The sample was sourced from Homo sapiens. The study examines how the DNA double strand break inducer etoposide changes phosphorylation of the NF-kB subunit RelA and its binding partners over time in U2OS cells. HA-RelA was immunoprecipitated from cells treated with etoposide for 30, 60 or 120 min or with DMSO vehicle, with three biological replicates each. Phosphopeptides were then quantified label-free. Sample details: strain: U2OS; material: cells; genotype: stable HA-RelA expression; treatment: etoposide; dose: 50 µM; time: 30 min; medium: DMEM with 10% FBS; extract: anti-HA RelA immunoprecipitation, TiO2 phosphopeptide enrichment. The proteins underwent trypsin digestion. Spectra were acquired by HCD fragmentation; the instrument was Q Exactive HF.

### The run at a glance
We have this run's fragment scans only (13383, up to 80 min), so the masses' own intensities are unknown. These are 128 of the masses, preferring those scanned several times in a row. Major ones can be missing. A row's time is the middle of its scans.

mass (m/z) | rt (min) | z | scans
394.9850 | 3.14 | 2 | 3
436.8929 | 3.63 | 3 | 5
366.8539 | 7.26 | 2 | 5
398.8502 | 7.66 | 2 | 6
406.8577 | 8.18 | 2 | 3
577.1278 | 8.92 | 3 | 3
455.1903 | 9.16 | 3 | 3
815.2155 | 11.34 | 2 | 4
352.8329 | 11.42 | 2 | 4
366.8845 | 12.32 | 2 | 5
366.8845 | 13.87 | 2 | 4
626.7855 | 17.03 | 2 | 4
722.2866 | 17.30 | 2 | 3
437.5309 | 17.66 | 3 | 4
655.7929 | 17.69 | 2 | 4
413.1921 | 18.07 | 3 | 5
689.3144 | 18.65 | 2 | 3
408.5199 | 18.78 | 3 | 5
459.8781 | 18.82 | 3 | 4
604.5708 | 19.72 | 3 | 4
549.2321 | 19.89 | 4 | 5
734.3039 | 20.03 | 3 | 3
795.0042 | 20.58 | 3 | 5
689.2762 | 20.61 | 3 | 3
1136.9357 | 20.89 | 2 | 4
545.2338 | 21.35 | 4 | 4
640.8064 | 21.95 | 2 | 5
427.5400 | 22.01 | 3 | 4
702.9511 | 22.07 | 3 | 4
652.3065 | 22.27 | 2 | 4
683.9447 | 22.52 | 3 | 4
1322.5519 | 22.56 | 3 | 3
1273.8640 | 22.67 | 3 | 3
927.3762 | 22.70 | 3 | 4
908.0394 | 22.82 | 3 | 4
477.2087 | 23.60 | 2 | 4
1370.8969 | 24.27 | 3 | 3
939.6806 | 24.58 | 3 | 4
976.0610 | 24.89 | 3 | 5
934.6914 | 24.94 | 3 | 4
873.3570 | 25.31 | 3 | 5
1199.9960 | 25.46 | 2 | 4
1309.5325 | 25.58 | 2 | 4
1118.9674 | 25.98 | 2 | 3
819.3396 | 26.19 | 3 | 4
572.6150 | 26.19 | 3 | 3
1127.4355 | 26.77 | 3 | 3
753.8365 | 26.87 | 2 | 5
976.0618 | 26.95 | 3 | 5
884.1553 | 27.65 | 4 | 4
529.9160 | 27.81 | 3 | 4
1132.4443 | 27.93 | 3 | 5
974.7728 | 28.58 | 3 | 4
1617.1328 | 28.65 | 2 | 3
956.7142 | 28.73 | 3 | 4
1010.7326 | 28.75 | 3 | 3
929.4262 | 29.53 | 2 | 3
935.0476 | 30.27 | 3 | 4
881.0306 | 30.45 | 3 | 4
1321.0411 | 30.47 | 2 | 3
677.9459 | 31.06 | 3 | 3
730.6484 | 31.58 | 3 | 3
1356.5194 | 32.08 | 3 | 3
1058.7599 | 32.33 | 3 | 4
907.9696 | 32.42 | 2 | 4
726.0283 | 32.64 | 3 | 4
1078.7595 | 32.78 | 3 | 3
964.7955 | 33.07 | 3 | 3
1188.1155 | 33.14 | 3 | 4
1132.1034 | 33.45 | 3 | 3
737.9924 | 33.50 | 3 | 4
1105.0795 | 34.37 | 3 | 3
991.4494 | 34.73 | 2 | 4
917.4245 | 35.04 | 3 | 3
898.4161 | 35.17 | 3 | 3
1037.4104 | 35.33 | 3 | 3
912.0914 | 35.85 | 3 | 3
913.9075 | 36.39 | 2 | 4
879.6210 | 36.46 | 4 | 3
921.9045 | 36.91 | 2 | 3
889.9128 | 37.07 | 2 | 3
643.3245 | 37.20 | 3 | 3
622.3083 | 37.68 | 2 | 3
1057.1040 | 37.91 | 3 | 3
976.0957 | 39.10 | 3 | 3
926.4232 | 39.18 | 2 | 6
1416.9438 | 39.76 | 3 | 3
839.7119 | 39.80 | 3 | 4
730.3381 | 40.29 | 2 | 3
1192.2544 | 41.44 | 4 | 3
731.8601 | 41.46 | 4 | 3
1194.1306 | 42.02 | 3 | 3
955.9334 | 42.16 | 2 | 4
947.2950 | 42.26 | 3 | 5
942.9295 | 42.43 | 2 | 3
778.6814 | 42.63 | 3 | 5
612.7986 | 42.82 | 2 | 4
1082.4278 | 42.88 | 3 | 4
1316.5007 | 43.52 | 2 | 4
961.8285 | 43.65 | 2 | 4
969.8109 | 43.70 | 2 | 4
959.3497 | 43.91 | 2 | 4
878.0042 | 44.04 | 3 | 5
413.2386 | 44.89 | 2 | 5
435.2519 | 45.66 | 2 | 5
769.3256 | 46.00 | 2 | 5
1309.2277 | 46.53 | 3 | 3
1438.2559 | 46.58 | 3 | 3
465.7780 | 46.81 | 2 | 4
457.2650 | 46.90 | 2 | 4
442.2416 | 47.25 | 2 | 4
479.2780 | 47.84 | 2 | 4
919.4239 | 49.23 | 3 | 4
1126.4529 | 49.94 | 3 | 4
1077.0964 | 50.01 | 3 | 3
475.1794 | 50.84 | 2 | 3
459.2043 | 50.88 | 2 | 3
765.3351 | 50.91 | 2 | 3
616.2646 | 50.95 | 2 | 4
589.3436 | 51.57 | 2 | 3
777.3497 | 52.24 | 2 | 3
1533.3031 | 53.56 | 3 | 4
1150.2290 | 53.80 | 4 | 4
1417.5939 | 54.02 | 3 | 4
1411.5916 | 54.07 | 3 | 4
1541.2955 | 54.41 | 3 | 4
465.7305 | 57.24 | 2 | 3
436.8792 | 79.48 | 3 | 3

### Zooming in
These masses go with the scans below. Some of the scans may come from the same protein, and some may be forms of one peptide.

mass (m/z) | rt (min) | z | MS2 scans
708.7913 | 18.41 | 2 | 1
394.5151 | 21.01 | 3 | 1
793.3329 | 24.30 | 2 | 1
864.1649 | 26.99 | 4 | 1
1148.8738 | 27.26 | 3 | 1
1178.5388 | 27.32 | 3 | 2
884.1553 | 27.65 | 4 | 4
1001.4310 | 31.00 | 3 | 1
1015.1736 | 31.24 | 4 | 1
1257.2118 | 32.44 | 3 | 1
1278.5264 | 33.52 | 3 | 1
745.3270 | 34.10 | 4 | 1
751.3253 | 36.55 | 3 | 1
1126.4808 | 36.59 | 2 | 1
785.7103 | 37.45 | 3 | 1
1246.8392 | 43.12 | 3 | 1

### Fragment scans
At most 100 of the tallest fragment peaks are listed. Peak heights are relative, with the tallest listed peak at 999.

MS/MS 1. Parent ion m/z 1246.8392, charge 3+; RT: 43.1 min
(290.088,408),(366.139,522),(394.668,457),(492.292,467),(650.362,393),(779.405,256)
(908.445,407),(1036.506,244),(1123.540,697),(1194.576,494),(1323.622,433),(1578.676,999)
Matched peaks: y4 (492.29) | y6 +SA (650.36) | y7 +E (779.41) | y8 +E (908.45) | y9 +Q (1036.51) | y10 +S (1123.54) | y11 +A (1194.58) | y12 +E (1323.62)
Likeliest peptide: TETES[Phospho]EEEEEVALDNEDEEQEASQEESAGFLR
Confidence in the match: possible, 50%
Alternatives: TET[Phospho]ESEEEEEVALDNEDEEQEASQEESAGFLR [unlikely, 20%]; T[Phospho]ETESEEEEEVALDNEDEEQEASQEESAGFLR [unlikely, 20%]
Source protein: Tubulin polyglutamylase TTLL5 (TTLL5, Q6EMB2)

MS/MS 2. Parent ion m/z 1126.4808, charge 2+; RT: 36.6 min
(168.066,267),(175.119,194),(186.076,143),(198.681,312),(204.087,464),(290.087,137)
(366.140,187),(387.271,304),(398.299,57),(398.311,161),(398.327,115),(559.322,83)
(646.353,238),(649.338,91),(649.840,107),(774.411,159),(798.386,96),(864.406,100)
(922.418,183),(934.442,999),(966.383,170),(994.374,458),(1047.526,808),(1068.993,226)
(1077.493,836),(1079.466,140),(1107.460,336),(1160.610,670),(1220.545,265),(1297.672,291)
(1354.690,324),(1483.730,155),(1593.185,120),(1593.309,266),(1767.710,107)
Matched peaks: y1 +R (175.12) | y3 +VL (387.27) | y5 +GD (559.32) | y6 +S (646.35) | y7 +Q (774.41) | y8 +C[Carbamidomethyl] (934.44) | y9 +I (1047.53) | y10 +L (1160.61) | y11 +H (1297.67) | y11++ (649.34) | y12 +G (1354.69) | y13 +E (1483.73) | y15++ +DE (864.41) | b9-H3PO4 (994.37) | b10-H3PO4 (1107.46) | b11-H3PO4 (1220.55) | b16-H3PO4 (1767.71) | precursor-H3PO4++ (1077.49) | y11++ M+1 (649.84)
Likeliest peptide: S[Phospho]IEDDEEGHLIC[Carbamidomethyl]QSGDVLR
Confidence in the match: confident, 99%
Alternatives: none found
Source protein: Dual specificity protein kinase CLK4 (CLK4, Q9HAZ1)

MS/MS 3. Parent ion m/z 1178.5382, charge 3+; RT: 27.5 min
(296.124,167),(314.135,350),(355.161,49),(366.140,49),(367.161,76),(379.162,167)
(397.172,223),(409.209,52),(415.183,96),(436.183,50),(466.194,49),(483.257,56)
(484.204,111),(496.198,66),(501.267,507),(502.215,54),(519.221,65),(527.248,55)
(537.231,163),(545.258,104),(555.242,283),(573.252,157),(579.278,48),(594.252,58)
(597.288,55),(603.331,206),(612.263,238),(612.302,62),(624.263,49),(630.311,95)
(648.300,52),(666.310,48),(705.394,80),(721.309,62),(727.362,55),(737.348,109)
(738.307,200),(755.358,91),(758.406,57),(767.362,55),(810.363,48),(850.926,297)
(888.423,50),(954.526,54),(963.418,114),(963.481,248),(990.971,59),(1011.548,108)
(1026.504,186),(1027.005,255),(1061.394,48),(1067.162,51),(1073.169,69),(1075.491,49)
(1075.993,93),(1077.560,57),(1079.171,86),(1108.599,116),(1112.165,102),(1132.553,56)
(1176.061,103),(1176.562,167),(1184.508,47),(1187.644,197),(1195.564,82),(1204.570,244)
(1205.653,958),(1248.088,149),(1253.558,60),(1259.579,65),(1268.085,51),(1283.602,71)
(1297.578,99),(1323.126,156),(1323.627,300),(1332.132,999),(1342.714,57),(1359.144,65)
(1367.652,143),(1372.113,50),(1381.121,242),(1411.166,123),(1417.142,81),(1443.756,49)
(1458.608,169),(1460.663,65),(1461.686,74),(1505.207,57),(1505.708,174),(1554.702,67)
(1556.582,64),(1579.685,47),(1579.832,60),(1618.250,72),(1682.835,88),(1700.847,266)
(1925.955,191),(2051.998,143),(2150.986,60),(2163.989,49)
Matched peaks: y4 (501.27) | y5 +E (630.31) | y6 +K (758.41) | y8 +PV (954.53) | y9 +G (1011.55) | y10 +P (1108.60) | y11 +P (1205.65) | y11++ (603.33) | y12 +H (1342.71) | y13 +T (1443.76) | y15 +PC[Carbamidomethyl] (1700.85) | y15++ (850.93) | y17 +PQ (1925.96) | y17++ (963.48) | y19++ +GS[Phospho] (1075.49) | y23++ (1253.56) | y26++ +PAS (1381.12) | y4-H2O (483.26) | y5-H2O (612.30) | y11-H2O (1187.64) | y15-H2O (1682.84) | y19-H3PO4 (2052.00) | y19-H3PO4++ (1026.50) | y22-H3PO4++ (1176.06) | y23-H3PO4++ (1204.57) | y24-H3PO4++ (1248.09) | y25-H3PO4++ (1283.60) | y26-H3PO4++ (1332.13) | y26-H2O++ (1372.11) | y27-H3PO4++ (1367.65) | y28-H3PO4++ (1411.17) | y29-H3PO4++ (1461.69) | y30-H3PO4++ (1505.21) | y32-H3PO4++ (1618.25) | b4-H2O (409.21) | b6-H2O (597.29) | b8-H2O (755.36) | int(PES-H2O) (296.12) | int(PES) (314.14) | int(EPQ) (355.16) | int(PEST) (415.18) | int(EPQE) (484.20) | int(PC[Carbamidomethyl]TH) (496.20) | int(PESTS) (502.22) | int(PESTSA) (573.25) | int(PQPC[Carbamidomethyl]TH) (721.31) | y19-H3PO4++ M+1 (1027.01) | y19++ M+1 (1075.99) | y22-H3PO4++ M+1 (1176.56) | y30-H3PO4++ M+1 (1505.71)
Likeliest peptide: SLPESTSAPASGPSDGS[Phospho]PQPC[Carbamidomethyl]THPPGPVKEPQEK
Confidence in the match: confident, 99%
Alternatives: none found
Source protein: NF-kappa-B inhibitor epsilon (NFKBIE, O00221)

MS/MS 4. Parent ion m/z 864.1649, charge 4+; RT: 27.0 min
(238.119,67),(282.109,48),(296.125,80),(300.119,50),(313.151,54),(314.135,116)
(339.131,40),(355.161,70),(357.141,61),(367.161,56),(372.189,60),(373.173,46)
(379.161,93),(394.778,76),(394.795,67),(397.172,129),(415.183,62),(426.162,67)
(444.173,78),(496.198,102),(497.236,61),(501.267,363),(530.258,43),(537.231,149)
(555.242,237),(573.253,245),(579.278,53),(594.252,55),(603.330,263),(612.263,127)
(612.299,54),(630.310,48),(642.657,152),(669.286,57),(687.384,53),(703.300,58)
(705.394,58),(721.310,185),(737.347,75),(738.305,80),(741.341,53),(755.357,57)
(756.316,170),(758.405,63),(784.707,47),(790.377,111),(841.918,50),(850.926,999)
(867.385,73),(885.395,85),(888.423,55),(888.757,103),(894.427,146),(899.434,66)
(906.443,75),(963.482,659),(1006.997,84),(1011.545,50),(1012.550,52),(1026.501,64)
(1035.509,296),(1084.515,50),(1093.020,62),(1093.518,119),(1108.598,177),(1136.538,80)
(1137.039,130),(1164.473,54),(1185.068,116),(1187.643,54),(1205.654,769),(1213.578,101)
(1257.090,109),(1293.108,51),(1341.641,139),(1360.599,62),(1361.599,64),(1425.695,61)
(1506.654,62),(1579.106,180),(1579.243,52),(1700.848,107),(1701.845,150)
Compared with scan 3, the neutral mass is about 79.96 Da lighter. Shared peaks include that scan's y6, y9, y10, y11, y11++, y15, y15++ and y17++. Moved by the same mass, divided by the ion's charge: that scan's y19++ to 1035.51, y23++ to 1213.58.
Matched peaks: y4 (501.27) | y5 +E (630.31) | y6 +K (758.41) | y9 +GPV (1011.55) | y10 +P (1108.60) | y11 +P (1205.65) | y11++ (603.33) | y15 (1700.85) | y15++ (850.93) | y17++ +PQ (963.48) | y17+++ (642.66) | y18++ +S (1007.00) | y19++ +G (1035.51) | y20++ +D (1093.02) | y21++ +S (1136.54) | y22++ +P (1185.07) | y22+++ (790.38) | y23++ +G (1213.58) | y24++ +S (1257.09) | y26+++ +PA (894.43) | y5-H2O (612.30) | y11-H2O (1187.64) | y15-H2O++ (841.92) | y16-NH3++ (906.44) | y19-H2O++ (1026.50) | y20-NH3++ (1084.52) | b8-H2O (755.36) | int(PSD-H2O) (282.11) | int(PES-H2O) (296.13) | int(PSD) (300.12) | int(SPQ) (313.15) | int(PES) (314.14) | int(EPQ) (355.16) | int(GPSD) (357.14) | int(PEST) (415.18) | int(PSDGS) (444.17) | int(PC[Carbamidomethyl]TH) (496.20) | int(PASGPS) (497.24) | int(PESTSA) (573.25) | int(PQPC[Carbamidomethyl]TH) (721.31) | y9 M+1 (1012.55) | y20++ M+1 (1093.52) | y21++ M+1 (1137.04) | y15 M+1 (1701.85)
Likeliest peptide: SLPESTSAPASGPSDGSPQPC[Carbamidomethyl]THPPGPVKEPQEK
Confidence in the match: probable, 90%
Alternatives: none found
Source protein: NF-kappa-B inhibitor epsilon (NFKBIE, O00221)

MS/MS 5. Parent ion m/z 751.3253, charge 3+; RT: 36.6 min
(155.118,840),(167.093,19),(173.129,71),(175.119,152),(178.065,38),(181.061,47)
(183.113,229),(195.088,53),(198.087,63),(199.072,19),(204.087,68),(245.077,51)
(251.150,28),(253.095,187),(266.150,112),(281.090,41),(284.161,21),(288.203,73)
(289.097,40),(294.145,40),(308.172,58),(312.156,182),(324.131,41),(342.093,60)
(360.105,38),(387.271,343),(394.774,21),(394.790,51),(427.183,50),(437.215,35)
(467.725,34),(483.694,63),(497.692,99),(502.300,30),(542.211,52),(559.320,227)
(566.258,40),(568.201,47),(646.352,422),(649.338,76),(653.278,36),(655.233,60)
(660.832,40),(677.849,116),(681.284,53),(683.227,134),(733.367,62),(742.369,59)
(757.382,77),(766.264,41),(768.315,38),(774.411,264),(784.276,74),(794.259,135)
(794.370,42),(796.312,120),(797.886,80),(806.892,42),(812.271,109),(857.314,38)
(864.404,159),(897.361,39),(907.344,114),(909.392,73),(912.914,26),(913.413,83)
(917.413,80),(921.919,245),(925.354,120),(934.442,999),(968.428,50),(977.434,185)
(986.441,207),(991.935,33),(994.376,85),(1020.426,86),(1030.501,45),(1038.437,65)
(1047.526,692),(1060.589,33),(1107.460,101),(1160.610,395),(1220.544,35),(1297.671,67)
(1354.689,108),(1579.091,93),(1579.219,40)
The same neutral mass as scan 2, at another charge and at about the same time. Recurring here: scan 2's y7, y8, y9, y10, y11, y11++, y12 and y15++.
Matched peaks: y1 +R (175.12) | y2 +L (288.20) | y3 +V (387.27) | y4 +D (502.30) | y5 +G (559.32) | y6 +S (646.35) | y7 +Q (774.41) | y8 +C[Carbamidomethyl] (934.44) | y8++ (467.73) | y9 +I (1047.53) | y10 +L (1160.61) | y11 +H (1297.67) | y11++ (649.34) | y12 +G (1354.69) | y12++ (677.85) | y13++ +E (742.37) | y14++ +E (806.89) | y15++ +D (864.40) | y16++ +D (921.92) | y17++ +E (986.44) | b2 +S[Phospho]I (281.09) | y7-NH3 (757.38) | y8-NH3 (917.41) | y9-NH3 (1030.50) | y13-H2O++ (733.37) | y14-H2O++ (797.89) | y16-H2O++ (912.91) | y16-NH3++ (913.41) | y17-H2O++ (977.43) | b2-H3PO4 (183.11) | b3-H3PO4 (312.16) | b4-H3PO4 (427.18) | b5-H3PO4 (542.21) | b8-H3PO4 (857.31) | b9-H3PO4 (994.38) | b9-H3PO4++ (497.69) | b10-H3PO4 (1107.46) | b11-H3PO4 (1220.54) | a2 (253.10) | int(GH-CO) (167.09) | int(GH) (195.09) | int(ED) (245.08) | int(HL) (251.15) | int(C[Carbamidomethyl]Q) (289.10) | int(GHL) (308.17) | int(EGH) (324.13) | int(EDD-H2O) (342.09) | int(EDD) (360.11) | int(EGHL) (437.22)
Likeliest peptide: S[Phospho]IEDDEEGHLIC[Carbamidomethyl]QSGDVLR
Confidence in the match: confident, 99%
Alternatives: none found
Source protein: Dual specificity protein kinase CLK4 (CLK4, Q9HAZ1)

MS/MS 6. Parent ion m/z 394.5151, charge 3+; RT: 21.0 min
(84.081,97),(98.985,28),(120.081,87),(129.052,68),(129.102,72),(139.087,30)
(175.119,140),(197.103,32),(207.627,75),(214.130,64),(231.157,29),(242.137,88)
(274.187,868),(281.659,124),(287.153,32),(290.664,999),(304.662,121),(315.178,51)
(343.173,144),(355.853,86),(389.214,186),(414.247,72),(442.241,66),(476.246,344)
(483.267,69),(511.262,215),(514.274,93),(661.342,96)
Matched peaks: y1 +R (175.12) | y2 +V (274.19) | y3 +D (389.21) | y4 +S (476.25) | y5++ +P (287.15) | b2 +GR (214.13) | b3 +E (343.17) | b4 +V (442.24) | b2-NH3 (197.10) | b5-H3PO4 (511.26) | b6-H3PO4++ (304.66) | a3 (315.18) | a4 (414.25)
Likeliest peptide: GREVS[Phospho]PSDVR
Confidence in the match: confident, 99%
Alternatives: none found
Source protein: Protein ELYS (AHCTF1, Q8WYP5)

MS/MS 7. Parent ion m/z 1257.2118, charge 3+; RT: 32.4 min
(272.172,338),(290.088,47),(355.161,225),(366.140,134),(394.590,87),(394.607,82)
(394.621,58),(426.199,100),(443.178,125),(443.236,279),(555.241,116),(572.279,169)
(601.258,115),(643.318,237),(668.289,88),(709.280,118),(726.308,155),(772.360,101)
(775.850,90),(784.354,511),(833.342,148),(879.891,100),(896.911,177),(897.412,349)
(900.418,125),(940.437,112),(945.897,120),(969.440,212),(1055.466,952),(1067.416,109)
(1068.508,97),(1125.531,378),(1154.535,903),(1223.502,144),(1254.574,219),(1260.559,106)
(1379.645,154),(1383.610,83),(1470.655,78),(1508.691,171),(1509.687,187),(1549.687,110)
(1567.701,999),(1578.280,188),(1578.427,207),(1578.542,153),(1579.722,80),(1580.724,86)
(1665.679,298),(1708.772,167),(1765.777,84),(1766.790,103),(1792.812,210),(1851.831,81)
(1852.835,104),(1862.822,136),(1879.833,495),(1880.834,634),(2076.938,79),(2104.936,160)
Matched peaks: y2 +PR (272.17) | y4 +GN (443.24) | y5 +E (572.28) | y6 +A (643.32) | y7 +E (772.36) | y8 +Q (900.42) | y9 +S[Phospho] (1067.42) | y11 +GV (1223.50) | y15 (1665.68) | y15++ (833.34) | y17++ +PQ (945.90) | b5 (601.26) | b8 +PLE (940.44) | b9 +D (1055.47) | b10 +V (1154.54) | b12 +PQ (1379.65) | b13 +E (1508.69) | b14 +A (1579.72) | b15 +E (1708.77) | b16 +G (1765.78) | b17 +N (1879.83) | b19 +PQ (2104.94) | y9-H3PO4 (969.44) | y10-H3PO4 (1068.51) | y11-H3PO4 (1125.53) | y12-H3PO4 (1254.57) | y13-H3PO4 (1383.61) | y14-H3PO4 (1470.66) | y15-H3PO4 (1567.70) | y15-H3PO4++ (784.35) | y17-H3PO4 (1792.81) | y17-H3PO4++ (896.91) | a17 (1851.83) | a19 (2076.94) | int(PQE) (355.16) | int(PQEA) (426.20) | int(PSEE) (443.18) | int(PQEAE) (555.24) | int(PQPSEE) (668.29) | y17-H3PO4++ M+1 (897.41) | b13 M+1 (1509.69) | b14 M+1 (1580.72) | b16 M+1 (1766.79) | a17 M+1 (1852.84) | b17 M+1 (1880.83)
Likeliest peptide: AEEDRPLEDVPQEAEGNPQPSEEGVS[Phospho]QEAEGNPR
Confidence in the match: confident, 99%
Alternatives: none found
Source protein: Transcription elongation factor A protein-like 8 (TCEAL8, Q8IYN2)

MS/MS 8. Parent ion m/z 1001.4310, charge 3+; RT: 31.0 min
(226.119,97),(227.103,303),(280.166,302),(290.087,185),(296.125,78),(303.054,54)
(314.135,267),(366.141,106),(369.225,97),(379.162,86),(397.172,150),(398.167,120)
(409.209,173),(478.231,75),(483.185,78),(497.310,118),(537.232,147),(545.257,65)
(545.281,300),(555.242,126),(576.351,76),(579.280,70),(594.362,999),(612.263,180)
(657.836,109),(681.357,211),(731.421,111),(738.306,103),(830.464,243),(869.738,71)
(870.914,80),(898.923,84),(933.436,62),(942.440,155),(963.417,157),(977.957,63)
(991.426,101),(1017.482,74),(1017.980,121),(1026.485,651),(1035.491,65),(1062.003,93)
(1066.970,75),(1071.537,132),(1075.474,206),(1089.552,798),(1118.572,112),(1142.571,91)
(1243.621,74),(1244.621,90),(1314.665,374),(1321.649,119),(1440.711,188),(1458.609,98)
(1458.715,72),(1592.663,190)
Matched peaks: y5 (497.31) | y6 +P (594.36) | y7 +H (731.42) | y10 +PC[Carbamidomethyl]T (1089.55) | y10++ (545.28) | y12 +PQ (1314.67) | y12++ (657.84) | y19++ (991.43) | y21++ +PA (1075.47) | y10-H2O (1071.54) | y14-H3PO4 (1440.71) | y18-H3PO4++ (898.92) | y19-H3PO4++ (942.44) | y20-H3PO4++ (977.96) | y21-H3PO4++ (1026.49) | y21-NH3++ (1066.97) | y22-H3PO4++ (1062.00) | b3-H3PO4 (280.17) | b4-H3PO4 (409.21) | int(PQ) (226.12) | int(PE) (227.10) | int(PES-H2O) (296.13) | int(PES) (314.14)
Likeliest peptide: S[Phospho]LPESTSAPASGPSDGS[Phospho]PQPC[Carbamidomethyl]THPPGPVK
Confidence in the match: unlikely, 30%
Alternatives: S[Phospho]LPESTSAPASGPS[Phospho]DGSPQPC[Carbamidomethyl]THPPGPVK [unlikely, 25%]; SLPES[Phospho]TSAPASGPSDGS[Phospho]PQPC[Carbamidomethyl]THPPGPVK [unlikely, 5%]; SLPESTS[Phospho]APASGPSDGS[Phospho]PQPC[Carbamidomethyl]THPPGPVK [unlikely, 5%]
Source protein: NF-kappa-B inhibitor epsilon (NFKBIE, O00221), if the peptide is right

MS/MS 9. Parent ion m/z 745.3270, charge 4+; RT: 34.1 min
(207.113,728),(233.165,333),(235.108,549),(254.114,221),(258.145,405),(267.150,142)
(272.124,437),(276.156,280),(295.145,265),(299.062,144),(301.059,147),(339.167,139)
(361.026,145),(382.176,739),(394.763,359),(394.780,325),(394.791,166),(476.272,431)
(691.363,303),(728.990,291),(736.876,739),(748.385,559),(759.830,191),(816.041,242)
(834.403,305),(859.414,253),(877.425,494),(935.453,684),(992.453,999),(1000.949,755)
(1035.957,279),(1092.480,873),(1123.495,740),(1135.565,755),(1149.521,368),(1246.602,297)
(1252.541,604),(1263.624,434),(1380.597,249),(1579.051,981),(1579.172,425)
Matched peaks: y2 +EK (276.16) | y4 +SL (476.27) | y6 +SQ (691.36) | y7 +G (748.39) | y8 +E (877.43) | y9 +D (992.45) | y10 +M (1123.50) | y11 +E (1252.54) | y12 +Q (1380.60) | y17++ (1000.95) | y2-H2O (258.15) | y8-H2O (859.41) | y19-H3PO4++ (1092.48) | b3-H2O (272.12) | int(SF-CO) (207.11) | int(SF) (235.11) | int(FF-CO) (267.15) | int(FF) (295.15) | int(SFF) (382.18)
Likeliest peptide: TTSFFLNS[Phospho]PEKEHQEMDEGSQSLEK
Confidence in the match: probable, 85%
Alternatives: none found
Source protein: Protein ELYS (AHCTF1, Q8WYP5)

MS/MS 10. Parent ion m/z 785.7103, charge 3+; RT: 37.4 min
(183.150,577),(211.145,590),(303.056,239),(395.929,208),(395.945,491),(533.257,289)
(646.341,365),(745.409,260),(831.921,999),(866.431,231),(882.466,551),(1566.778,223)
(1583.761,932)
Matched peaks: y4 (533.26) | y5 +I (646.34) | y6 +V (745.41) | y7 +H (882.47) | y14++ (831.92) | b2 +LP (211.15) | y15-H3PO4++ (866.43) | a2 (183.15)
Likeliest peptide: LPISDS[Phospho]PPDTQEIHVIEQEK
Confidence in the match: probable, 85%
Alternatives: none found
Source protein: Protein ELYS (AHCTF1, Q8WYP5)

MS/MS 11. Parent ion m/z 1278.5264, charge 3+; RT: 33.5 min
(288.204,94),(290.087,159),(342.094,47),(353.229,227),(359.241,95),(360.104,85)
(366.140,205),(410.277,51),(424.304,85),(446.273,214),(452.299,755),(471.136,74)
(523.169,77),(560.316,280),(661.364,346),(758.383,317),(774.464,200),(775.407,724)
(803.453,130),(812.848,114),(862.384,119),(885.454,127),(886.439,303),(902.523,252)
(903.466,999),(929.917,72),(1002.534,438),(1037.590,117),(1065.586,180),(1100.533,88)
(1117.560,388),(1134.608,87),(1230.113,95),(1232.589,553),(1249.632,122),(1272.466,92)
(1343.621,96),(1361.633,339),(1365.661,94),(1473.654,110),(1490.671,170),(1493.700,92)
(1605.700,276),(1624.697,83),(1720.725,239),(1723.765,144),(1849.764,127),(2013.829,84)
Matched peaks: y2 +LR (288.20) | y3 +A (359.24) | y4 +S (446.27) | y5 +N (560.32) | y6 +T (661.36) | y7 +N (775.41) | y8 +Q (903.47) | y9 +V (1002.53) | y10 +D (1117.56) | y12 +ED (1361.63) | y13 +E (1490.67) | y14 +D (1605.70) | y15 +D (1720.73) | y16 +E (1849.76) | b4 (452.30) | b7 +PPQ (774.46) | b8 +Q (902.52) | b9 +Y (1065.59) | b10 +S[Phospho] (1232.59) | y7-NH3 (758.38) | y8-H2O (885.45) | y8-NH3 (886.44) | y10-NH3 (1100.53) | y12-H2O (1343.62) | y13-NH3 (1473.65) | b10-H3PO4 (1134.61) | b11-H3PO4 (1249.63) | b13-H3PO4 (1493.70) | b15-H3PO4 (1723.77) | b15-H3PO4++ (862.38) | a4 (424.30) | a9 (1037.59) | int(DDE-H2O) (342.09) | int(PVR) (353.23) | int(DDE) (360.10) | int(EDDY) (523.17)
Likeliest peptide: VPVRPPQQYS[Phospho]DDEDDYEDDEEDDVQNTNSALR
Confidence in the match: confident, 99%
Alternatives: none found
Source protein: Ubiquitin carboxyl-terminal hydrolase BAP1 (BAP1, Q92560)

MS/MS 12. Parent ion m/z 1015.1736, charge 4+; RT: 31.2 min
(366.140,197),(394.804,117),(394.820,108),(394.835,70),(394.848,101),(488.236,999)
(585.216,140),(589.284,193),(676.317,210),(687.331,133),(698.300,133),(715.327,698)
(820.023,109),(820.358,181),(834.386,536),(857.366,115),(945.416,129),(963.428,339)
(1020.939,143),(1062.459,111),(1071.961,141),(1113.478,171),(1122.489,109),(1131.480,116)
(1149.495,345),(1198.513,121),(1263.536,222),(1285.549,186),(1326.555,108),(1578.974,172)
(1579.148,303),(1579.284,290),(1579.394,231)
Matched peaks: y4 (488.24) | y5 +T (589.28) | y6 +S (676.32) | y8 +GT (834.39) | y9 +E (963.43) | y11 +GE (1149.50) | y12 +N (1263.54) | b6 (715.33) | b17++ (1020.94) | y9-H2O (945.42) | y11-H2O (1131.48) | b5-NH3 (585.22) | b6-NH3 (698.30) | b18-H3PO4++ (1062.46) | a6 (687.33)
Likeliest peptide: KDDENIPMETEETHLEET[Phospho]TESQQNGEEGTSTPEDK
Confidence in the match: unlikely, 35%
Alternatives: KDDENIPMETEETHLEETTES[Phospho]QQNGEEGTSTPEDK [unlikely, 25%]; KDDENIPMET[Phospho]EETHLEETTESQQNGEEGTSTPEDK [unlikely, 10%]; KDDENIPMETEET[Phospho]HLEETTESQQNGEEGTSTPEDK [unlikely, 10%]
Source protein: SWI/SNF-related matrix-associated actin-dependent regulator of chromatin subfamily E member 1 (SMARCE1, Q969G3), if the peptide is right

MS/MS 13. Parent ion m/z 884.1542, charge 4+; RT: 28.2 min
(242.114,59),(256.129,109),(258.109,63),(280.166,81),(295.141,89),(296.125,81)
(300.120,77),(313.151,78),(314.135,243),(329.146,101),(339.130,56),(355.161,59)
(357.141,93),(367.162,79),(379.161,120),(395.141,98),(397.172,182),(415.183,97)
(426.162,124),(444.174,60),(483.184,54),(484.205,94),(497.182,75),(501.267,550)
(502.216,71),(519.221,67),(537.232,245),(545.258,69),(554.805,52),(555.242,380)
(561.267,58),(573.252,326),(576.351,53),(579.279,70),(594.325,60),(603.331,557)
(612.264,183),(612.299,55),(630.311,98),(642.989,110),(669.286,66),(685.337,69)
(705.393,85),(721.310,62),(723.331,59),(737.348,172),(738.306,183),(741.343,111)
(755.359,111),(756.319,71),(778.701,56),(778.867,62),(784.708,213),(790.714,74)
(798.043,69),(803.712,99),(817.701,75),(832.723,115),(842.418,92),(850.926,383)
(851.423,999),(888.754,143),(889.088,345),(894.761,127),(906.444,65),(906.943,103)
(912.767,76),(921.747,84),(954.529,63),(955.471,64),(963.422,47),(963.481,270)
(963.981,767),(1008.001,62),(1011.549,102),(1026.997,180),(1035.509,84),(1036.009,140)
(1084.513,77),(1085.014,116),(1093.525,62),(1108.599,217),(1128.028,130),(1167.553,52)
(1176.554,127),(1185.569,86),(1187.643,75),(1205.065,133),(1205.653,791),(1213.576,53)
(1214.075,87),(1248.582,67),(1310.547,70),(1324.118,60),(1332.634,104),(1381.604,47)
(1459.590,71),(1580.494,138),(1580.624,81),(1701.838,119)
Matched peaks: y4 (501.27) | y5 +E (630.31) | y8 +PVK (954.53) | y9 +G (1011.55) | y10 +P (1108.60) | y10++ (554.81) | y11 +P (1205.65) | y11++ (603.33) | y15++ (850.93) | y17++ +PQ (963.48) | y19++ +GS (1035.51) | y23++ (1213.58) | y5-H2O (612.30) | y11-H2O (1187.64) | y11-H2O++ (594.33) | y15-NH3++ (842.42) | y16-NH3++ (906.44) | y19-NH3++ (1027.00) | y20-NH3++ (1084.51) | y21-NH3++ (1128.03) | y22-NH3++ (1176.55) | y23-NH3++ (1205.07) | y24-NH3++ (1248.58) | y26-NH3++ (1332.63) | b3-H2O (280.17) | b8-H3PO4 (755.36) | int(SGP) (242.11) | int(PAS) (256.13) | int(SPQ-H2O) (295.14) | int(PES-H2O) (296.13) | int(PSD) (300.12) | int(SPQ) (313.15) | int(PES) (314.14) | int(SGPS) (329.15) | int(EPQ) (355.16) | int(GPSD) (357.14) | int(PEST) (415.18) | int(PSDGS) (444.17) | int(EPQE) (484.21) | int(PPGPVK) (576.35) | int(PQPC[Carbamidomethyl]TH) (721.31) | y16-NH3++ M+1 (906.94) | y19++ M+1 (1036.01) | y20-NH3++ M+1 (1085.01) | y23++ M+1 (1214.08)
Likeliest peptide: SLPESTS[Phospho]APASGPSDGSPQPC[Carbamidomethyl]THPPGPVKEPQEK
Confidence in the match: unlikely, 30%
Alternatives: SLPES[Phospho]TSAPASGPSDGSPQPC[Carbamidomethyl]THPPGPVKEPQEK [unlikely, 20%]; S[Phospho]LPESTSAPASGPSDGSPQPC[Carbamidomethyl]THPPGPVKEPQEK [unlikely, 15%]; SLPEST[Phospho]SAPASGPSDGSPQPC[Carbamidomethyl]THPPGPVKEPQEK [unlikely, 10%]
Source protein: NF-kappa-B inhibitor epsilon (NFKBIE, O00221), if the peptide is right

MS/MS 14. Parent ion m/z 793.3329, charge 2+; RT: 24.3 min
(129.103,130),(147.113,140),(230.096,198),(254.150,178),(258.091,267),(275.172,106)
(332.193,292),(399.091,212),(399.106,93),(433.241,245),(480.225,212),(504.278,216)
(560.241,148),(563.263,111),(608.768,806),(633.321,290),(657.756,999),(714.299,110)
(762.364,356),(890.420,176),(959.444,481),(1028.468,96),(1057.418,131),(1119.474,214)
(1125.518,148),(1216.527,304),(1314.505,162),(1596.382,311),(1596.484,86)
Matched peaks: y1 +K (147.11) | y3 +GA (275.17) | y4 +G (332.19) | y5 +T (433.24) | y6 +A (504.28) | y7 +E (633.32) | y8 +E (762.36) | y9 +Q (890.42) | y10 +S[Phospho] (1057.42) | y12 +PC[Carbamidomethyl] (1314.51) | y12++ (657.76) | y13++ +L (714.30) | y1-H2O (129.10) | y10-H3PO4 (959.44) | y10-H3PO4++ (480.23) | y11-H3PO4 (1119.47) | y11-H3PO4++ (560.24) | y12-H3PO4 (1216.53) | y12-H3PO4++ (608.77) | b3-H2O (254.15) | int(PC[Carbamidomethyl]-CO) (230.10) | int(PC[Carbamidomethyl]) (258.09)
Likeliest peptide: ASLPC[Carbamidomethyl]S[Phospho]QEEATGGAK
Confidence in the match: confident, 99%
Alternatives: none found
Source protein: Serine/threonine-protein kinase haspin (HASPIN, Q8TF76)

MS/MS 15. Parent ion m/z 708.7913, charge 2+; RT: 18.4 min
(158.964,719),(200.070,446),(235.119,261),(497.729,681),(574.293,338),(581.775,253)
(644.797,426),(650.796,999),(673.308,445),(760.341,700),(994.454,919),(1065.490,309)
Matched peaks: y6 (673.31) | y7 +S (760.34) | y9 +PH (994.45) | y9++ (497.73) | y10 +A (1065.49) | y11++ +P (581.78) | int(PH) (235.12)
Likeliest peptide: SS[Phospho]PAPHSGPC[Carbamidomethyl]PSR
Confidence in the match: likely, 70%
Alternatives: S[Phospho]SPAPHSGPC[Carbamidomethyl]PSR [unlikely, 15%]
Source protein: Proline-rich protein 5 (PRR5, P85299)

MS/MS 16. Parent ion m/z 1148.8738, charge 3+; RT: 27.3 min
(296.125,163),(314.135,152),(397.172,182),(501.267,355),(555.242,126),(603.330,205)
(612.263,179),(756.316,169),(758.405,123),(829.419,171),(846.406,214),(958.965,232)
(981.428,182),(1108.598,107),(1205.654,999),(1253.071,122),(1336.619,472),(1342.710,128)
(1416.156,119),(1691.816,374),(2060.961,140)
Matched peaks: y4 (501.27) | y6 +KE (758.41) | y10 (1108.60) | y11 +P (1205.65) | y11++ (603.33) | y12 +H (1342.71) | y15 +PC[Trioxidation]T (1691.82) | y15++ (846.41) | y17++ +PQ (958.97) | y19 +GS (2060.96) | y26++ (1336.62) | int(PES-H2O) (296.13) | int(PES) (314.14)
Likeliest peptide: SLPESTSAPASGPSDGSPQPC[Trioxidation]THPPGPVKEPQEK
Confidence in the match: possible, 40%
Alternatives: none found
Source protein: NF-kappa-B inhibitor epsilon (NFKBIE, O00221), if the peptide is right

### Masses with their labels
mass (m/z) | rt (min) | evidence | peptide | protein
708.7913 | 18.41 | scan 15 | SS[Phospho]PAPHSGPC[Carbamidomethyl]PSR (site uncertain) | PRR5
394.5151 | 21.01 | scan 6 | GREVS[Phospho]PSDVR | AHCTF1
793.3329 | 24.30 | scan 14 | ASLPC[Carbamidomethyl]S[Phospho]QEEATGGAK | HASPIN
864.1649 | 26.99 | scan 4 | SLPESTSAPASGPSDGSPQPC[Carbamidomethyl]THPPGPVKEPQEK | NFKBIE
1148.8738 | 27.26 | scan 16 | SLPESTSAPASGPSDGSPQPC[Trioxidation]THPPGPVKEPQEK (only a guess) | NFKBIE, if the peptide is right
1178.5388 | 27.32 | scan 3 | SLPESTSAPASGPSDGS[Phospho]PQPC[Carbamidomethyl]THPPGPVKEPQEK | NFKBIE
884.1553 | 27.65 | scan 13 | SLPESTS[Phospho]APASGPSDGSPQPC[Carbamidomethyl]THPPGPVKEPQEK (only a guess) | NFKBIE, if the peptide is right
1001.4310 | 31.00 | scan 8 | S[Phospho]LPESTSAPASGPSDGS[Phospho]PQPC[Carbamidomethyl]THPPGPVK (only a guess) | NFKBIE, if the peptide is right
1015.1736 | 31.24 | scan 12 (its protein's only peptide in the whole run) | KDDENIPMETEETHLEET[Phospho]TESQQNGEEGTSTPEDK (only a guess) | SMARCE1, if the peptide is right (rests on one peptide)
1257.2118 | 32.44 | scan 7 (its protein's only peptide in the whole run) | AEEDRPLEDVPQEAEGNPQPSEEGVS[Phospho]QEAEGNPR | TCEAL8 (rests on one peptide)
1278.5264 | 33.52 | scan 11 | VPVRPPQQYS[Phospho]DDEDDYEDDEEDDVQNTNSALR | BAP1
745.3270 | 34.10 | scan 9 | TTSFFLNS[Phospho]PEKEHQEMDEGSQSLEK | AHCTF1
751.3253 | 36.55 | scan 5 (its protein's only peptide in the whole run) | S[Phospho]IEDDEEGHLIC[Carbamidomethyl]QSGDVLR | CLK4 (rests on one peptide)
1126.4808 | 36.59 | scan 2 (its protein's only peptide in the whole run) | S[Phospho]IEDDEEGHLIC[Carbamidomethyl]QSGDVLR | CLK4 (rests on one peptide)
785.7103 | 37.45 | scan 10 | LPISDS[Phospho]PPDTQEIHVIEQEK | AHCTF1
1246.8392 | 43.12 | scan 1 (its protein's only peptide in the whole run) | TETES[Phospho]EEEEEVALDNEDEEQEASQEESAGFLR (site uncertain) | TTLL5 (rests on one peptide)

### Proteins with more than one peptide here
- Scans 6, 9 and 10: 3 peptides of Protein ELYS (AHCTF1, Q8WYP5). These scans cover residues 1276-1300, 1508-1527 and 1940-1949 of its 2266 residues.